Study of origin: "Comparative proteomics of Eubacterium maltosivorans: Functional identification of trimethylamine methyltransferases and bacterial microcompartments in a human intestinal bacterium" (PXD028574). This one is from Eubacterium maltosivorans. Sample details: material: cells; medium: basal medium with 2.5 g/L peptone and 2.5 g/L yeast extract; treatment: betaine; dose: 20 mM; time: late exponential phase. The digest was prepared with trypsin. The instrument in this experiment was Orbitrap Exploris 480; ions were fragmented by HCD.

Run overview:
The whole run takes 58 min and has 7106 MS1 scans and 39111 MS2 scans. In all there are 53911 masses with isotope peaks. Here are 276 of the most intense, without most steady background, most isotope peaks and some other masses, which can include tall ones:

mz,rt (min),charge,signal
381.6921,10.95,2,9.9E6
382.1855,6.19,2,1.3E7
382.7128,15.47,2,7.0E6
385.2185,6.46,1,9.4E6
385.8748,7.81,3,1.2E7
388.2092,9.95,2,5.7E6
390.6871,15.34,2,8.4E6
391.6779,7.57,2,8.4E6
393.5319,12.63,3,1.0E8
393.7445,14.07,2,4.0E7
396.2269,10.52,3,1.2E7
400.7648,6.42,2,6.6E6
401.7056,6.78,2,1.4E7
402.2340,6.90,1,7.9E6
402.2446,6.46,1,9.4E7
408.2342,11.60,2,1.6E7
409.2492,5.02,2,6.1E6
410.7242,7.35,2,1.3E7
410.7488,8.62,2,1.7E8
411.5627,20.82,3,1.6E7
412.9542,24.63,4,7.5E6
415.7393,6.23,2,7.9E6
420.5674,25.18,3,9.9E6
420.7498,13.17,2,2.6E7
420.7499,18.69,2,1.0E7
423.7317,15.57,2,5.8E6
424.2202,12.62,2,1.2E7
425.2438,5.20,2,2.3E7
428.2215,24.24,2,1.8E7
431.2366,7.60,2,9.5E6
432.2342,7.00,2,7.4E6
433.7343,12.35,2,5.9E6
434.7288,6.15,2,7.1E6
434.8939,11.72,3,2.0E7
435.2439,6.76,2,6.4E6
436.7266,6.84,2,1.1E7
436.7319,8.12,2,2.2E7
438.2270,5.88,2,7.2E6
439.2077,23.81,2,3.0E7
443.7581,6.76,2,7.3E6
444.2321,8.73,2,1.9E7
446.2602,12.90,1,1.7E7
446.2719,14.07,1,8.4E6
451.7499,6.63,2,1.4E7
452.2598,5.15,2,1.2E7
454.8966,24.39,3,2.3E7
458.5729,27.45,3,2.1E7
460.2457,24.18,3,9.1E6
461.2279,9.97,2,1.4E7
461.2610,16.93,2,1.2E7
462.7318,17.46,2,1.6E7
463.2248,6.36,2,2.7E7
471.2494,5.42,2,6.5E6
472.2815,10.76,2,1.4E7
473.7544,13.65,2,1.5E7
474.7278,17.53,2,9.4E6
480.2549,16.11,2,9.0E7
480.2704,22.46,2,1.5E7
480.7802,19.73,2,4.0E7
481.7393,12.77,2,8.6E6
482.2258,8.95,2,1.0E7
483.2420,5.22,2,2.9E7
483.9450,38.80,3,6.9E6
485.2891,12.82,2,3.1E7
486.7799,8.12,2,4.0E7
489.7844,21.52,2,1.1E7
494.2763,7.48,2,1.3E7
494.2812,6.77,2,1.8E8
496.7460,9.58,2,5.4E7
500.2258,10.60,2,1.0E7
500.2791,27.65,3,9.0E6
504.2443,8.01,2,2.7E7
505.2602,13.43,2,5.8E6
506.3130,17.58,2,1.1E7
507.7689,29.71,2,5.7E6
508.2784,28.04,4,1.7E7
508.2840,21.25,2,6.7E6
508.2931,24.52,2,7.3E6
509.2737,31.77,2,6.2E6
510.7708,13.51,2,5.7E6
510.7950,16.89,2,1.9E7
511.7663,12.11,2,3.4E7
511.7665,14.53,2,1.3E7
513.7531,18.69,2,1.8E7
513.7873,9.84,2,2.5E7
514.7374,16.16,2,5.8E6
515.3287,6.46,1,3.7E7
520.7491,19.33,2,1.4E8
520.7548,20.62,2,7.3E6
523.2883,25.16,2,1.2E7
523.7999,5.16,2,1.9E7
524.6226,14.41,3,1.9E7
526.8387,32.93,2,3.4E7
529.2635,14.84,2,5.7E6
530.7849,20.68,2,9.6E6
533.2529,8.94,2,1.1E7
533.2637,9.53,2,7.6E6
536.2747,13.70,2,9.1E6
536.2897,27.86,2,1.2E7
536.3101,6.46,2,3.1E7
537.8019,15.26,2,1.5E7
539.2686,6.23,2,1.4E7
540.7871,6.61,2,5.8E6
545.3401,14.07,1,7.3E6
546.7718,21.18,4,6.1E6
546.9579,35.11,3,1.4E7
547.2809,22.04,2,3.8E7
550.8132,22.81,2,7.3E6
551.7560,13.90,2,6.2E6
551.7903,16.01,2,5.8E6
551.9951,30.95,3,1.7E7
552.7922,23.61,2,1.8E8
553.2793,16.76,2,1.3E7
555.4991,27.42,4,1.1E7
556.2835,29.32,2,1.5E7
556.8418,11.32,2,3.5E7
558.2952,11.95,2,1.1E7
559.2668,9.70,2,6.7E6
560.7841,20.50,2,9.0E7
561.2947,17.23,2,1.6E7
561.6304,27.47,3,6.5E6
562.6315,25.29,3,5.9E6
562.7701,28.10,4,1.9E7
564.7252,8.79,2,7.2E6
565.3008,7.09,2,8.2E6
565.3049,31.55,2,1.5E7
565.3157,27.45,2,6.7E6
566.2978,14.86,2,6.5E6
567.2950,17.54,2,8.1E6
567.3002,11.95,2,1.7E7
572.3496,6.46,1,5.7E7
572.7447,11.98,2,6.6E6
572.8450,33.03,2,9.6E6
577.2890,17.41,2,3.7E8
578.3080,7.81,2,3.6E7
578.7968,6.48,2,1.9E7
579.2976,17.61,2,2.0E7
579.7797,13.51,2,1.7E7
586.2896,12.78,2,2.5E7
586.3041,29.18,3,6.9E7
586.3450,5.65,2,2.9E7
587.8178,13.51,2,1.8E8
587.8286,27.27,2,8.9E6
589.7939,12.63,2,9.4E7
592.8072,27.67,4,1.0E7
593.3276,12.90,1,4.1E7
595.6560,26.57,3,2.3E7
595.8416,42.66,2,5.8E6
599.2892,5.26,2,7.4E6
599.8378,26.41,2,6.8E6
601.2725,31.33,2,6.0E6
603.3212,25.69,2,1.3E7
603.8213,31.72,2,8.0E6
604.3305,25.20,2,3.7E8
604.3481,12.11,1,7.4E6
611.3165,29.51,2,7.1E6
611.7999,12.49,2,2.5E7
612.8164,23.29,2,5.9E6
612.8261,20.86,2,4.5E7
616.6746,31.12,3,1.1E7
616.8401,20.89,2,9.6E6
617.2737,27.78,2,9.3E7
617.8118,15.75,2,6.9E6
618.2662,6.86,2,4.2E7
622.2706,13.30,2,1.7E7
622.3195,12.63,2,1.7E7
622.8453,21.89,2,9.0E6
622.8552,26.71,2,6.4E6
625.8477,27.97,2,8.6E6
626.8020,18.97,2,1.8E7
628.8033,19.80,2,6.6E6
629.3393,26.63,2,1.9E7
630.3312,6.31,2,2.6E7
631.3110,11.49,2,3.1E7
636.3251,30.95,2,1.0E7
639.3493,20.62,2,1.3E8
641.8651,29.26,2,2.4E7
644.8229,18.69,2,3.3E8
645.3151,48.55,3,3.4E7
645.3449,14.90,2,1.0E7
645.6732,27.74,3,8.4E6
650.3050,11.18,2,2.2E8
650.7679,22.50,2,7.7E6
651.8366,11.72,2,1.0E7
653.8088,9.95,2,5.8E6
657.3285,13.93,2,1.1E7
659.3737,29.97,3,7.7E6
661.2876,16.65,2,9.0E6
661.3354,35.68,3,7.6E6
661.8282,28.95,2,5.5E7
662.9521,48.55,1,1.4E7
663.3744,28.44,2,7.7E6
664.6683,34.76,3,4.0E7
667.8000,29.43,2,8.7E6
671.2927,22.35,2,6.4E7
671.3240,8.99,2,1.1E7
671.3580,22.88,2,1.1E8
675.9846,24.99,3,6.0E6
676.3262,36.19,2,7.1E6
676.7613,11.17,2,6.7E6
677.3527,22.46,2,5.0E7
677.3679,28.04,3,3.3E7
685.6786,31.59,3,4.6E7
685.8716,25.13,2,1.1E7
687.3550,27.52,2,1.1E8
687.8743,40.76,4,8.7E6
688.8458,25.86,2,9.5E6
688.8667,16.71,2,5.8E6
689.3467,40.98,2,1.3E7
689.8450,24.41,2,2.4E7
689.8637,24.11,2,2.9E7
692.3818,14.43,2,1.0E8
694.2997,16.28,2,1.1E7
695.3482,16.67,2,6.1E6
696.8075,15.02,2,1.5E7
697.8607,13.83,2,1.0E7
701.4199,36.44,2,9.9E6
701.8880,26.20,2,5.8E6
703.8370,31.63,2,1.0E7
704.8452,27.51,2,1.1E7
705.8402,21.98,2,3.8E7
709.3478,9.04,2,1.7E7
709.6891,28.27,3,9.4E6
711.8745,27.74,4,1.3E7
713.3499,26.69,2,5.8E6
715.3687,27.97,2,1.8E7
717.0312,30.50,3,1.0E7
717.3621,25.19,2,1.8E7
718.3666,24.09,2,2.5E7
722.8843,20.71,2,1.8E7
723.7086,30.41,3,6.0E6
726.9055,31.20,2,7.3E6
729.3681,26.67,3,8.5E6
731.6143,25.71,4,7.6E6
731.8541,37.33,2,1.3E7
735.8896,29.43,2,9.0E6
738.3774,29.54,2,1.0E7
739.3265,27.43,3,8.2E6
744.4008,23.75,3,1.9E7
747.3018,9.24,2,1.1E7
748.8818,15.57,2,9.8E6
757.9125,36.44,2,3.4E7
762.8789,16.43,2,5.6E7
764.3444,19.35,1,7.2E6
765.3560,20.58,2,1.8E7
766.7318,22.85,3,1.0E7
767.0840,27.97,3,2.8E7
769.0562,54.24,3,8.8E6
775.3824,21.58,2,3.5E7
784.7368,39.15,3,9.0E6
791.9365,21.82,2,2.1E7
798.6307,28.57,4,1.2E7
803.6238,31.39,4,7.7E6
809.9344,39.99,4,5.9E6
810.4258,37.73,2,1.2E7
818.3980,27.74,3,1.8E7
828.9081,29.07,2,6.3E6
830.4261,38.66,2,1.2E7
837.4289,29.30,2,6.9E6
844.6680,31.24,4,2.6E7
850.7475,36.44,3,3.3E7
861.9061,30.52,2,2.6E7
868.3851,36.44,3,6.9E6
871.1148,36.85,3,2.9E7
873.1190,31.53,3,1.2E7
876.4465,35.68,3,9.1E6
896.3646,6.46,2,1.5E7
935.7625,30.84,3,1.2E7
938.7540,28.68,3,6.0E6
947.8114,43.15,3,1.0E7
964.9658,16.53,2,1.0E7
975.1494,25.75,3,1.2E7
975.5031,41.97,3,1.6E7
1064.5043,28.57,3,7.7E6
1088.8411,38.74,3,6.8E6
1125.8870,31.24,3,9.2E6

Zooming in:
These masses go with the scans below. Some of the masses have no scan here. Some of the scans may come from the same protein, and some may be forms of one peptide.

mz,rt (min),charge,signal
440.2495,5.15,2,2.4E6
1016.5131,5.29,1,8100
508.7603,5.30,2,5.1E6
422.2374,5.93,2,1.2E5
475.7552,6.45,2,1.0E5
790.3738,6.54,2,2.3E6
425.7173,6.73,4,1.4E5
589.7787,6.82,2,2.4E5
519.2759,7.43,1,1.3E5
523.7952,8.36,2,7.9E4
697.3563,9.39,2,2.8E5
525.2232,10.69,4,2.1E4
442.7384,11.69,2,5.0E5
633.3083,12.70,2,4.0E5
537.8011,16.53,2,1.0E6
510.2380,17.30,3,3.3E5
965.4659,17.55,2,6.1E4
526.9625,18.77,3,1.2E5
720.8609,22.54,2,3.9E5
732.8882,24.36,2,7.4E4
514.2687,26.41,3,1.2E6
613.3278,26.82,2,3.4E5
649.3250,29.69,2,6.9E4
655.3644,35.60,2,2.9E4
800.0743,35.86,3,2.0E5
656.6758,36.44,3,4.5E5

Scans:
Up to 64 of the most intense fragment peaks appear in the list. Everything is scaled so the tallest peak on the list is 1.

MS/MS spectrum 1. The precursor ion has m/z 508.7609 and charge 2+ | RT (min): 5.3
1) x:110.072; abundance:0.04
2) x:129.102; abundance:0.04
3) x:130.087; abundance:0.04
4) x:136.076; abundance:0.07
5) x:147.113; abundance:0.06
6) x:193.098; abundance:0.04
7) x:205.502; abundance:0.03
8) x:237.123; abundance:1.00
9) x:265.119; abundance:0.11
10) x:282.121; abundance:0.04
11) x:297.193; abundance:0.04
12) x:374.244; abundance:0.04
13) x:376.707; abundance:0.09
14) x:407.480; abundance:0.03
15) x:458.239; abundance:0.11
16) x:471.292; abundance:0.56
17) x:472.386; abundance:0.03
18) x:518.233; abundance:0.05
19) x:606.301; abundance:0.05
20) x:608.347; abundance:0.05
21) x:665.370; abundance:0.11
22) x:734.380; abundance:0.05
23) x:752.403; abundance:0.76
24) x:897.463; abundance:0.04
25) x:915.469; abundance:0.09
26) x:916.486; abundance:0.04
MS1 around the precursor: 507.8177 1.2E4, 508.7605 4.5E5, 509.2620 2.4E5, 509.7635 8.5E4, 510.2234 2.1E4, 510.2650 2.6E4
Candidates:
* TYSGHPGGLK (99%)
Source protein: Large ribosomal subunit protein uL13 (rplM, A0A4V1GM15)
Peak identities:
mz,ion
110.072,immonium H
129.102,y1-H2O
130.087,y1-NH3
136.076,immonium Y
147.113,y1
237.123,a2
265.119,b2
282.121,int(SGH)
374.244,y4
376.707,y8++
458.239,y9++
471.292,y5
608.347,y6
665.370,y7
752.403,y8
897.463,y9-H2O
915.469,y9

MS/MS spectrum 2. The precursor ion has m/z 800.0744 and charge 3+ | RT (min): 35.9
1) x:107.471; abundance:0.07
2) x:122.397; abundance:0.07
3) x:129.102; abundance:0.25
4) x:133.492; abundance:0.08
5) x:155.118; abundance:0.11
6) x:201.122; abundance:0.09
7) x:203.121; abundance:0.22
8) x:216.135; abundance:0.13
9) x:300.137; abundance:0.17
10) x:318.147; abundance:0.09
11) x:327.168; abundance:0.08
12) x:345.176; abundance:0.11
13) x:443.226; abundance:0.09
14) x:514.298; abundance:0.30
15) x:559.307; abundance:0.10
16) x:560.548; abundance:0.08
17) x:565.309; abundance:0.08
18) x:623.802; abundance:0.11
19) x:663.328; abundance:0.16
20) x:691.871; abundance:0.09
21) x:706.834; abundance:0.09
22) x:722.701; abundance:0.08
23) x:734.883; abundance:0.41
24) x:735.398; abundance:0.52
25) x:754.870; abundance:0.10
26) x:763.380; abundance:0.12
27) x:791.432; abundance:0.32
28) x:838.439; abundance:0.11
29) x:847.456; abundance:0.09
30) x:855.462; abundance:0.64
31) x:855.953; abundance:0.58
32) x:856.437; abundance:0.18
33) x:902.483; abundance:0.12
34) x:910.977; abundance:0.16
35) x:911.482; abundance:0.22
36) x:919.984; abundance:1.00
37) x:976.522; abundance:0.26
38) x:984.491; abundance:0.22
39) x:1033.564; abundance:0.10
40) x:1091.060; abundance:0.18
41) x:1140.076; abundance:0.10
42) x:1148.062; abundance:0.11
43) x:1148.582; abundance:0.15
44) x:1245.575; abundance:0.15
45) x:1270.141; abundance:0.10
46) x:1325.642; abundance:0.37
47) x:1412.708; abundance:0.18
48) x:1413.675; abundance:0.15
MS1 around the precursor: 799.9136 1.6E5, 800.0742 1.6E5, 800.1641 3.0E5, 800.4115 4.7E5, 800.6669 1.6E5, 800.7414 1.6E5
Candidates:
* VMSISGINALSPLAYDHDPIER (90%)
Source protein: Trimethylamine methyltransferase (CPZ25_014380, A0A4P9CA32)
Peak identities:
mz,ion
203.121,a2
300.137,b3-H2O
318.147,b3
345.176,int(SISG)
514.298,y4
663.328,y11++
706.834,y12++
754.870,y13-NH3++
763.380,y13++
856.437,b9-NH3
984.491,y18++
1325.642,y11

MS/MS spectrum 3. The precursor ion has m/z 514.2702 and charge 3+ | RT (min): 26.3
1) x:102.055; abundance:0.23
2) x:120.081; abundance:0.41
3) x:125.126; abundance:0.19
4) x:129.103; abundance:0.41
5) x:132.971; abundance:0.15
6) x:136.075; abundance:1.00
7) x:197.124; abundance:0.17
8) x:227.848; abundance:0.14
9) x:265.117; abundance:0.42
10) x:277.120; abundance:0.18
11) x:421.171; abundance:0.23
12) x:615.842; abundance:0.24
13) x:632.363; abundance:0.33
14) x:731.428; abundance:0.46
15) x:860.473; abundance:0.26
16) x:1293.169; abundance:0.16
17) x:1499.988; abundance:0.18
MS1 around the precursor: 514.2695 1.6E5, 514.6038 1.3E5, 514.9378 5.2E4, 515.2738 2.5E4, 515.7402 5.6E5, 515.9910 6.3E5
Candidates:
* YEQIFEVEDLKK (90%)
Source protein: CRISPR-associated protein (CPZ25_013990, A0A4P9CA33)
Peak identities:
mz,ion
102.055,immonium E
120.081,immonium F
129.103,y1-H2O
136.075,immonium Y
265.117,a2
277.120,int(FE)
421.171,b3
615.842,y10-H2O++
632.363,y5
731.428,y6
860.473,y7

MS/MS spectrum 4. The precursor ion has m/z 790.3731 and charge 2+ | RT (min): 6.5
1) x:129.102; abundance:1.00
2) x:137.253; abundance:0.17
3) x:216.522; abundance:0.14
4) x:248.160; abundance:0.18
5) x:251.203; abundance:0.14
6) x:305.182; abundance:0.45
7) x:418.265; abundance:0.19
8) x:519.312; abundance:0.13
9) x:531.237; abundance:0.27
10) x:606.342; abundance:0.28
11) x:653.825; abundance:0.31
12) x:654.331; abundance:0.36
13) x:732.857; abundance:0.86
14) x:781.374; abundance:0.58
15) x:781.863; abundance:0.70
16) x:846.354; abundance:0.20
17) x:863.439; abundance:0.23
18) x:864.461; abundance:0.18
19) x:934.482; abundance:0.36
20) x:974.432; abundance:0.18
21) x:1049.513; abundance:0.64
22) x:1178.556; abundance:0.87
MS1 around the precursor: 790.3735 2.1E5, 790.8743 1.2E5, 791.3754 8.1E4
Candidates:
* DGTKEDAEQSTLGTK (99%)
Source protein: CRISPR-associated protein (CPZ25_013990, A0A4P9CA33)
Peak identities:
mz,ion
129.102,y1-H2O
248.160,y2
305.182,y3
418.265,y4
519.312,y5
531.237,b5
606.342,y6
653.825,y12++
654.331,y12++ iso1
732.857,y14++
781.374,precursor-H2O++
781.863,precursor-NH3++
846.354,b8
863.439,y8
934.482,y9
1049.513,y10
1178.556,y11

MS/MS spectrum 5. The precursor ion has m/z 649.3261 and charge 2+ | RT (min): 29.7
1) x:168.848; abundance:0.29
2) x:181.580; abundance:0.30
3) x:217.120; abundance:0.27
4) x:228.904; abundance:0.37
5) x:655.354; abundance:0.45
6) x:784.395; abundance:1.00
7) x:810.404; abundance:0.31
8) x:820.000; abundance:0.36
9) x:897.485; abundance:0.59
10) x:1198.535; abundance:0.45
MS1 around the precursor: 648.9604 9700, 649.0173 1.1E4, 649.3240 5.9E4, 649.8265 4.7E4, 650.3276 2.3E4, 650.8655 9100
Candidates:
* VGDEIEAFVYR (90%)
Source protein: RNA-binding protein (CPZ25_006625, A0A4P9C8Q0)
Peak identities:
mz,ion
655.354,y5
784.395,y6
897.485,y7

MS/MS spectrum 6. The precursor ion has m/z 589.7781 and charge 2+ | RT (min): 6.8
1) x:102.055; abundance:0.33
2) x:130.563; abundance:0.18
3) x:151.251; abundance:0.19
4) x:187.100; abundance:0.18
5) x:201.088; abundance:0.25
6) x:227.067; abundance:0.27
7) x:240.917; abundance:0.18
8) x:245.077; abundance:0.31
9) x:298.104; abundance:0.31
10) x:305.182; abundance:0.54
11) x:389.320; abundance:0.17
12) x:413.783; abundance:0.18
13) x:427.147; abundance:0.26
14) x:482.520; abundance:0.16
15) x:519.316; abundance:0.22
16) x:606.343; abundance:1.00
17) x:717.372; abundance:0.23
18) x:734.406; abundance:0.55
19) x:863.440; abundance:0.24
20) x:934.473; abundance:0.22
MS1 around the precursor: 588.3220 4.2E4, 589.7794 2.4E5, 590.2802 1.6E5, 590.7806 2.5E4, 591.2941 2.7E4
Compared with scan 4, this peptide measures about 401.19 Da lighter. Shared peaks include scan 4's y3, y5, y6, y8 and y9.
Candidates:
* EDAEQSTLGTK (99%)
Source protein: CRISPR-associated protein (CPZ25_013990, A0A4P9CA33)
Peak identities:
mz,ion
102.055,a1
201.088,int(AE)
227.067,b2-H2O
245.077,b2
298.104,b3-H2O
305.182,y3
427.147,b4-H2O
519.316,y5
606.343,y6
717.372,y7-NH3
734.406,y7
863.440,y8
934.473,y9

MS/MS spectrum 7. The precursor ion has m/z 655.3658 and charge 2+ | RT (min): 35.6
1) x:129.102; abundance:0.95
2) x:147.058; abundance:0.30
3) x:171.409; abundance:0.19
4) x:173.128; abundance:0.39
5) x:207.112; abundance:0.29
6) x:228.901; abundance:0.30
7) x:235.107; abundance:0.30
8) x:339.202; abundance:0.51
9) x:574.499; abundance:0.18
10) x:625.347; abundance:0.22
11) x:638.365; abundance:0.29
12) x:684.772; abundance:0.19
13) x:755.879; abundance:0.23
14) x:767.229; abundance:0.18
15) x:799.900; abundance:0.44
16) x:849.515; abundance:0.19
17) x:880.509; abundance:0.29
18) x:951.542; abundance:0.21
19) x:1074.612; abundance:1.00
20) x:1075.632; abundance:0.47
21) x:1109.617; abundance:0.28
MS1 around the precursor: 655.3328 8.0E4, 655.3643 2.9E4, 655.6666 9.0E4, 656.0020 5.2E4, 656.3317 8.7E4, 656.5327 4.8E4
Candidates: no reliable match

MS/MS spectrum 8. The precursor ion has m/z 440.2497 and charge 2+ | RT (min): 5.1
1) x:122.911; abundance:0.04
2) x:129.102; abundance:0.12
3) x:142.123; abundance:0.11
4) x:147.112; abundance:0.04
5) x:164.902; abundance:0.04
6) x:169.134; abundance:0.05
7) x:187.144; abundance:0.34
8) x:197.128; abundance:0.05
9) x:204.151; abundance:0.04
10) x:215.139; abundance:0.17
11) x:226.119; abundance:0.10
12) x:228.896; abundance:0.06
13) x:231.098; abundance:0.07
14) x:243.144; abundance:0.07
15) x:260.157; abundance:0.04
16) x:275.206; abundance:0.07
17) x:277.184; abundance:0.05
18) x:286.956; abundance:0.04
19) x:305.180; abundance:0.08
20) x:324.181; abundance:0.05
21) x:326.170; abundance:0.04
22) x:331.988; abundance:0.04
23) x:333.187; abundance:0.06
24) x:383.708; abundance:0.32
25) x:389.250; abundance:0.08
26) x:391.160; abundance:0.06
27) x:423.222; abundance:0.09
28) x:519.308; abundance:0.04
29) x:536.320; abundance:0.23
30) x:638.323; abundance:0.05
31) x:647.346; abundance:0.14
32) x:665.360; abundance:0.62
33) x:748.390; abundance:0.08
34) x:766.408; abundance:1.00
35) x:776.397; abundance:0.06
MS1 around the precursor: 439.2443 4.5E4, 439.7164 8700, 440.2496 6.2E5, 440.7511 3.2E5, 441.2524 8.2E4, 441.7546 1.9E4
Candidates:
* ITEFNKK (99%)
Source protein: Orotidine 5'-phosphate decarboxylase (pyrF, A0A4P9C8T6)
Peak identities:
mz,ion
129.102,y1-H2O
147.112,y1
187.144,a2
197.128,b2-H2O
215.139,b2
231.098,int(TE)
243.144,int(NK)
275.206,y2
324.181,y5-H2O++
326.170,b3-H2O
333.187,y5++
383.708,y6++
389.250,y3
391.160,int(EFN)
536.320,y4
647.346,y5-H2O
665.360,y5
748.390,y6-H2O
766.408,y6

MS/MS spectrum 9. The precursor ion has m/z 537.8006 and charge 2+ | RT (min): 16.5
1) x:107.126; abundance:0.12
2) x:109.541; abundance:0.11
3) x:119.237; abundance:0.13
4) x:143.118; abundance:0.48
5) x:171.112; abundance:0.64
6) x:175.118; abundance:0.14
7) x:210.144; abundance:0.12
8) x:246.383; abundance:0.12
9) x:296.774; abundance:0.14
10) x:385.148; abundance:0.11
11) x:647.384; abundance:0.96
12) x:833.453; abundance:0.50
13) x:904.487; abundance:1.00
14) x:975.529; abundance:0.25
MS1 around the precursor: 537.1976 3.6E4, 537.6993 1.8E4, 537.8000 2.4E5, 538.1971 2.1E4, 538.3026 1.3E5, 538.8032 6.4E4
Candidates:
* VAAGEPYVIR (99%)
Source protein: Glutamate--tRNA ligase (gltX, A0A4P9CEH4)
Peak identities:
mz,ion
143.118,a2
171.112,b2
175.118,y1
647.384,y5
833.453,y7
904.487,y8
975.529,y9

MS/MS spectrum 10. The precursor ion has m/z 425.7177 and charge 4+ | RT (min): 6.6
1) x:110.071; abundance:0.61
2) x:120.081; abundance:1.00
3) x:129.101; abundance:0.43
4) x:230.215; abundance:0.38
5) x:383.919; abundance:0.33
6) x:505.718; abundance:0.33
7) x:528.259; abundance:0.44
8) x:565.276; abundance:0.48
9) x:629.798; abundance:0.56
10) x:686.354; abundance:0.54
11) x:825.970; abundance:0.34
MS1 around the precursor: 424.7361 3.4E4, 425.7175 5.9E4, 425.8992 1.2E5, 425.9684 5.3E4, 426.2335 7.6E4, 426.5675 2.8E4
Candidates:
* TQVIEHDRTYPQGR (60%)
Source protein: Ferredoxin (CPZ25_005375, A0A4P9C7S4), if the peptide is right
Peak identities:
mz,ion
110.071,immonium H
565.276,y9++
629.798,y10++
686.354,y11++

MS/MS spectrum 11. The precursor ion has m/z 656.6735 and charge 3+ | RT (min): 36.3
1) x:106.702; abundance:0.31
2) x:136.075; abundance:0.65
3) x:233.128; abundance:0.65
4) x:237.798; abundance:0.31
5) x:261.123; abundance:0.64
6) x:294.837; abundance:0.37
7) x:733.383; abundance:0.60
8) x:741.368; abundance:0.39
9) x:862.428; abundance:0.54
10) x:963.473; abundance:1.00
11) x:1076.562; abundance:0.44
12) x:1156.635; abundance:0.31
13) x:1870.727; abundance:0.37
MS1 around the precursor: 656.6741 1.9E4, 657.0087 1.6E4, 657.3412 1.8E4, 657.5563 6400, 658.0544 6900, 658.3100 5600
Candidates:
* PYLLNAGYITESDVEKR (90%)
Source protein: Glutamate--tRNA ligase (gltX, A0A4P9CEH4)
Peak identities:
mz,ion
136.075,immonium Y
233.128,a2
261.123,b2
733.383,y6
741.368,y13++
862.428,y7
963.473,y8
1076.562,y9

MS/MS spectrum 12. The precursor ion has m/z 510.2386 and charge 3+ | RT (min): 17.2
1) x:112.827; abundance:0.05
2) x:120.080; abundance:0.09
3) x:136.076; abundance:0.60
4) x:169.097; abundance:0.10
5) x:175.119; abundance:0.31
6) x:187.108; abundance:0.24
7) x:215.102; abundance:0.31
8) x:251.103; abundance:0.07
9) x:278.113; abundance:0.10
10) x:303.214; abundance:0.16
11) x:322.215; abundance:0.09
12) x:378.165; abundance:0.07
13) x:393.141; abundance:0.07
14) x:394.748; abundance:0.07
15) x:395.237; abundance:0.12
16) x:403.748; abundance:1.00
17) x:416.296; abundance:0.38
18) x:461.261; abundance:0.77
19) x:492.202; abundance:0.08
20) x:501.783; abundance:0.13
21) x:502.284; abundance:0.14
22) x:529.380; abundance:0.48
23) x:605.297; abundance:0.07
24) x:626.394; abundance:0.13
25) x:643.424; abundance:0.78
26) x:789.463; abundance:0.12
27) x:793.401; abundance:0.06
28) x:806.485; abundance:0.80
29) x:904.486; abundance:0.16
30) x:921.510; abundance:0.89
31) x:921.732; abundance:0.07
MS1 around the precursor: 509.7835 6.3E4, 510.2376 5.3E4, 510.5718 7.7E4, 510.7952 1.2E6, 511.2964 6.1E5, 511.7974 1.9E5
Candidates: unknown
Some peaks fit a peptide that may have been co-isolated: VDYNLLKR (2+, m/z 510.79): y1 175.119, b2 215.102, y2 303.214, b3 378.165, y3 416.296, y4 529.380, b5 605.297, y5 643.424, y6 806.485, y7 921.510

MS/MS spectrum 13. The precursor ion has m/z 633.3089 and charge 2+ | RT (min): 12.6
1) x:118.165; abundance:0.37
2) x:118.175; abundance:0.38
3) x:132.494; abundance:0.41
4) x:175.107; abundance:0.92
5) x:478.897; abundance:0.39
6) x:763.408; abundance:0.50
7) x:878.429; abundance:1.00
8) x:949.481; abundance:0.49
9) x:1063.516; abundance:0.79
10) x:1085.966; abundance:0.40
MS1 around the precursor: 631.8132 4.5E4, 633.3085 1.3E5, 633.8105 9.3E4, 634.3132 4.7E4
Candidates:
* TTNADNINQFK (90%)
Source protein: Trimethylamine methyltransferase (CPZ25_014380, A0A4P9CA32)
Peak identities:
mz,ion
175.107,a2
763.408,y6
878.429,y7
949.481,y8
1063.516,y9

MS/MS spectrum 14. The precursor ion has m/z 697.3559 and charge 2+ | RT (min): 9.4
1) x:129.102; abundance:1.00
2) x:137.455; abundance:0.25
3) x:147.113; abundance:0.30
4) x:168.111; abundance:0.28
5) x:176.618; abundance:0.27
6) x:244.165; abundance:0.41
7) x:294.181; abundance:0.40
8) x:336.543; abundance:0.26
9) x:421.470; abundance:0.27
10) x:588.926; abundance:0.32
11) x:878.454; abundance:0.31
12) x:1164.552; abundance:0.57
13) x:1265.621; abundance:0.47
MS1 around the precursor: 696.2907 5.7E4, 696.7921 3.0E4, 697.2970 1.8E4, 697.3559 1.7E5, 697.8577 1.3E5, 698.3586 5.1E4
Candidates:
* KTTNADNINQFK (90%)
Source protein: Trimethylamine methyltransferase (CPZ25_014380, A0A4P9CA32)
Peak identities:
mz,ion
129.102,y1-H2O
147.113,y1
294.181,y2
1164.552,y10
1265.621,y11

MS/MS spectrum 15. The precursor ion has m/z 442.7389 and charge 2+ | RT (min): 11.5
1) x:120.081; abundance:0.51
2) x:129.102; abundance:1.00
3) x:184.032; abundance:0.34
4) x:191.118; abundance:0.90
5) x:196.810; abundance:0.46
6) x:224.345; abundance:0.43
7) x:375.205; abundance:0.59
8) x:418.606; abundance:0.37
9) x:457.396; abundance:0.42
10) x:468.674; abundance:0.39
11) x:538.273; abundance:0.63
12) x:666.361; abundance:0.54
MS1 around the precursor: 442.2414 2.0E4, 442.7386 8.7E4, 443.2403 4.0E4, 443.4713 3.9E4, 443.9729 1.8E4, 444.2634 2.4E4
Candidates:
* AFKYPMK (90%)
Source protein: CRISPR-associated protein (CPZ25_013990, A0A4P9CA33)
Peak identities:
mz,ion
120.081,immonium F
129.102,y1-H2O
191.118,a2
375.205,y3
538.273,y4
666.361,y5

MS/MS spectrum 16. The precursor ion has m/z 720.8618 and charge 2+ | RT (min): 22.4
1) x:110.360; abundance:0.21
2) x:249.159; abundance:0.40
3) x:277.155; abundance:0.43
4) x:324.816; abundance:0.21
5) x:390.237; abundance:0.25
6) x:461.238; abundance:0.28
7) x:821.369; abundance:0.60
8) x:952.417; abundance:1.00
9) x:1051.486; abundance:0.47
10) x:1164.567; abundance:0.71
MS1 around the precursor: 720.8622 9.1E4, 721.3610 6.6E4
Candidates:
* YILVMDQGTTGSR (90%)
Source protein: Glycerol kinase (glpK, A0A4P9CCW8)
Peak identities:
mz,ion
249.159,a2
277.155,b2
390.237,b3
821.369,y8
952.417,y9
1051.486,y10
1164.567,y11

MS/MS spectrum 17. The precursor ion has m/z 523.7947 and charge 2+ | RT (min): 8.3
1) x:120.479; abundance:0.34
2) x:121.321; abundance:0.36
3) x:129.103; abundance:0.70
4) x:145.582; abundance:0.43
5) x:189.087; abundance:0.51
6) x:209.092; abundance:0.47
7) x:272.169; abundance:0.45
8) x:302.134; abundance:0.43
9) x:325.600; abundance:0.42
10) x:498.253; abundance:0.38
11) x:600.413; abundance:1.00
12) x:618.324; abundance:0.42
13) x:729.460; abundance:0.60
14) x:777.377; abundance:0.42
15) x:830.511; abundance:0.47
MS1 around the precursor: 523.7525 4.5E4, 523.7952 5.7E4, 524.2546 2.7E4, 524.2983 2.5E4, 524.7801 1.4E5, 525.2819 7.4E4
Candidates:
* DTTEAIIRK (90%)
Source protein: Deoxyribose-phosphate aldolase (deoC, A0A4P9CA18)
Peak identities:
mz,ion
129.103,y1-H2O
189.087,a2
302.134,int(TEA)
600.413,y5
729.460,y6
830.511,y7

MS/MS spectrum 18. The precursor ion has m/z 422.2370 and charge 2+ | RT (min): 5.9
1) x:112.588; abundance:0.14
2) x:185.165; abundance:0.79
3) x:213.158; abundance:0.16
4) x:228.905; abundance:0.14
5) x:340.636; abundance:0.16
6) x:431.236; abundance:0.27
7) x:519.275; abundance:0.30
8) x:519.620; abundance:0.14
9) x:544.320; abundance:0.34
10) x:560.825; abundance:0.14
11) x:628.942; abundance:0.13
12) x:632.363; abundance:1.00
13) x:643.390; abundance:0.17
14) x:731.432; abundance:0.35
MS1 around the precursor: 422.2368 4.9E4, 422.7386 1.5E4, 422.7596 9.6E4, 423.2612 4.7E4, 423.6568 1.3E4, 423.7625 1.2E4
Candidates:
* EAVIQQR (90%)
Source protein: U32 family peptidase (CPZ25_008900, A0A4P9C7M6)
Peak identities:
mz,ion
431.236,y3
544.320,y4
643.390,y5

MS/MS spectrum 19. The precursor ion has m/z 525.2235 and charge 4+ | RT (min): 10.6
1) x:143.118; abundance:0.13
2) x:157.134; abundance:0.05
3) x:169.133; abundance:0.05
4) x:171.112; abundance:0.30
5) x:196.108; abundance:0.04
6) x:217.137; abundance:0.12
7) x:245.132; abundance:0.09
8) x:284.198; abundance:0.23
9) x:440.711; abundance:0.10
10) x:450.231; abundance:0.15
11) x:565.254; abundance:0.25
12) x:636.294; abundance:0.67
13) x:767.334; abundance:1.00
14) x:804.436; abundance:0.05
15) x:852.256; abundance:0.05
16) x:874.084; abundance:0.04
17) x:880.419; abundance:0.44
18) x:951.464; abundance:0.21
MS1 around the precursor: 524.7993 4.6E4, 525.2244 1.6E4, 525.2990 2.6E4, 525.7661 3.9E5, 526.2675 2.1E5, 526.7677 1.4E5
Candidates: no reliable match
Some peaks fit a peptide that may have been co-isolated: VAIMADSTSR (2+, m/z 525.77): b2 171.112, b3 284.198, y4 450.231, y5 565.254, y6 636.294, y7 767.334, y8 880.419

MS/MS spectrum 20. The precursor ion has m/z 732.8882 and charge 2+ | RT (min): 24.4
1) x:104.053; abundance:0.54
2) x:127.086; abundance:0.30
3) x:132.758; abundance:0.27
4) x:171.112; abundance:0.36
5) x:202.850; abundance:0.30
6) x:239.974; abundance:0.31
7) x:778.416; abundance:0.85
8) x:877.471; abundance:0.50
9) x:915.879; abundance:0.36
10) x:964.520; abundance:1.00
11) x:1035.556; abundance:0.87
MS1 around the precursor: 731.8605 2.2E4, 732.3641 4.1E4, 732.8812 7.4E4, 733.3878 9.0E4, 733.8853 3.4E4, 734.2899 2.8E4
Candidates:
* GLMQASVNGVYVAR (90%)
Source protein: FAD-dependent oxidoreductase (CPZ25_013115, A0A4P9C9P2)
Peak identities:
mz,ion
104.053,immonium M
171.112,b2
778.416,y7
964.520,y9
1035.556,y10

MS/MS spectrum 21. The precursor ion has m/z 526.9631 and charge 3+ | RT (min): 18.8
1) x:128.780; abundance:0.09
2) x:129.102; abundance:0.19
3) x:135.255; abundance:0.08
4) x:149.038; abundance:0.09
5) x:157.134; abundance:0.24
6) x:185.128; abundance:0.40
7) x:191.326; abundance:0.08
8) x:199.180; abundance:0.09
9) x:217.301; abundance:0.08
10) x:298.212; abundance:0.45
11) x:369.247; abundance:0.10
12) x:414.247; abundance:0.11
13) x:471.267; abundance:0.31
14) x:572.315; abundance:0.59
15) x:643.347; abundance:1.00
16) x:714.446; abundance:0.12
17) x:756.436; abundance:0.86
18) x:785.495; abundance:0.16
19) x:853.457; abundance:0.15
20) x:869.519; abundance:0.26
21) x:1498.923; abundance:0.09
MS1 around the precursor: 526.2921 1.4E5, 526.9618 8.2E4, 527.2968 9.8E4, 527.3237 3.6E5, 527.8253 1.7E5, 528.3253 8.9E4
Candidates: not identified
Some peaks fit a peptide that may have been co-isolated: ALIIATGAAPR (2+, m/z 527.32): b2 185.128, b3 298.212, y4 414.247, y5 471.267, y6 572.315, y7 643.347, y8 756.436, y9 869.519

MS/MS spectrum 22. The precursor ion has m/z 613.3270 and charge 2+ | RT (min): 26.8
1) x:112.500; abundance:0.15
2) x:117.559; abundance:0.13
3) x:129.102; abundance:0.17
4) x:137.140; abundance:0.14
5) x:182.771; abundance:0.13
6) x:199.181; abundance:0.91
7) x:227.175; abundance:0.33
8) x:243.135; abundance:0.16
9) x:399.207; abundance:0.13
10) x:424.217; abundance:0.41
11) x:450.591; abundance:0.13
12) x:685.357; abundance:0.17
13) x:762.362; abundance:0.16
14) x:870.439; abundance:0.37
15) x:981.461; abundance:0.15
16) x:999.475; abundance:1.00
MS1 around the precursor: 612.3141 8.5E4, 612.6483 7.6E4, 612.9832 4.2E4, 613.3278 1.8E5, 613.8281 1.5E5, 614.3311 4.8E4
Candidates:
* LLEGEFINYK (90%)
Source protein: Beta sliding clamp (dnaN, A0A4P9C9Z4)
Peak identities:
mz,ion
129.102,y1-H2O
199.181,a2
227.175,b2
243.135,int(LE)
424.217,y3
870.439,y7
981.461,y8-H2O
999.475,y8

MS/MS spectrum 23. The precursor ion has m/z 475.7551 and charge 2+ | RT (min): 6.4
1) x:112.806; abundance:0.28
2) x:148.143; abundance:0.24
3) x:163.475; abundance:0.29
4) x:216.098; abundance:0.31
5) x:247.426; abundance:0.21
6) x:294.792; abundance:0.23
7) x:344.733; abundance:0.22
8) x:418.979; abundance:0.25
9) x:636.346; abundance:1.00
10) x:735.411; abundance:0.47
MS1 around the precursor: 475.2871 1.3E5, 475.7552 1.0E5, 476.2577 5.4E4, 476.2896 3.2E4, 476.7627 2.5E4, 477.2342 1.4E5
Candidates:
* SGAVFDRAK (70%)
Source protein: Glutamate--tRNA ligase (gltX, A0A4P9CEH4), if the peptide is right
Peak identities:
mz,ion
216.098,b3
636.346,y5
735.411,y6

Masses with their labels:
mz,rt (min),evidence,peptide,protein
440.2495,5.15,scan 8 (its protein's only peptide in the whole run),ITEFNKK,pyrF (rests on one peptide)
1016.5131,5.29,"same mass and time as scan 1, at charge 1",TYSGHPGGLK,rplM
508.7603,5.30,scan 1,TYSGHPGGLK,rplM
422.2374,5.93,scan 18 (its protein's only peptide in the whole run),EAVIQQR,U32 family peptidase (A0A4P9C7M6) (rests on one peptide)
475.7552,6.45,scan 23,SGAVFDRAK (uncertain),"gltX, if the peptide is right"
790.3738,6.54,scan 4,DGTKEDAEQSTLGTK,CRISPR-associated protein (A0A4P9CA33)
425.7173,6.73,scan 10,TQVIEHDRTYPQGR (uncertain),"Ferredoxin (A0A4P9C7S4), if the peptide is right"
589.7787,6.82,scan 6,EDAEQSTLGTK,CRISPR-associated protein (A0A4P9CA33)
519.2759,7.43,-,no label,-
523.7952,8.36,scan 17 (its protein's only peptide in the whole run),DTTEAIIRK,deoC (rests on one peptide)
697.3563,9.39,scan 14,KTTNADNINQFK,Trimethylamine methyltransferase (A0A4P9CA32)
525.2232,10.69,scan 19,no label,-
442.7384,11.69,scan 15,AFKYPMK,CRISPR-associated protein (A0A4P9CA33)
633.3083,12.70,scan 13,TTNADNINQFK,Trimethylamine methyltransferase (A0A4P9CA32)
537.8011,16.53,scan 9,VAAGEPYVIR,gltX
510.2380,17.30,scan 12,no label,-
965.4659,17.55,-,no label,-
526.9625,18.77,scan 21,no label,-
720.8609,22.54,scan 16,YILVMDQGTTGSR,glpK
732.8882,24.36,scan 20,GLMQASVNGVYVAR,FAD-dependent oxidoreductase (A0A4P9C9P2)
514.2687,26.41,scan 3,YEQIFEVEDLKK,CRISPR-associated protein (A0A4P9CA33)
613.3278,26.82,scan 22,LLEGEFINYK,dnaN
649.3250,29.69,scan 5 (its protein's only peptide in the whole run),VGDEIEAFVYR,RNA-binding protein (A0A4P9C8Q0) (rests on one peptide)
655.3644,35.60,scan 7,no label,-
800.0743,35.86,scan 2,VMSISGINALSPLAYDHDPIER,Trimethylamine methyltransferase (A0A4P9CA32)
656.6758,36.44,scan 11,PYLLNAGYITESDVEKR,gltX

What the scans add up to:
- Scans 2, 13 and 14: 3 peptides of Trimethylamine methyltransferase (CPZ25_014380, A0A4P9CA32). These scans cover residues 108-119 and 200-221 of its 482 residues.
- Scans 3, 4, 6 and 15: 4 peptides of CRISPR-associated protein (CPZ25_013990, A0A4P9CA33). These scans cover residues 40-46, 83-94 and 156-170 of its 311 residues.
- Scans 9 and 11: 2 peptides of Glutamate--tRNA ligase (gltX, A0A4P9CEH4). These scans cover residues 151-160 and 345-361 of its 494 residues. Scan 23 may belong here too.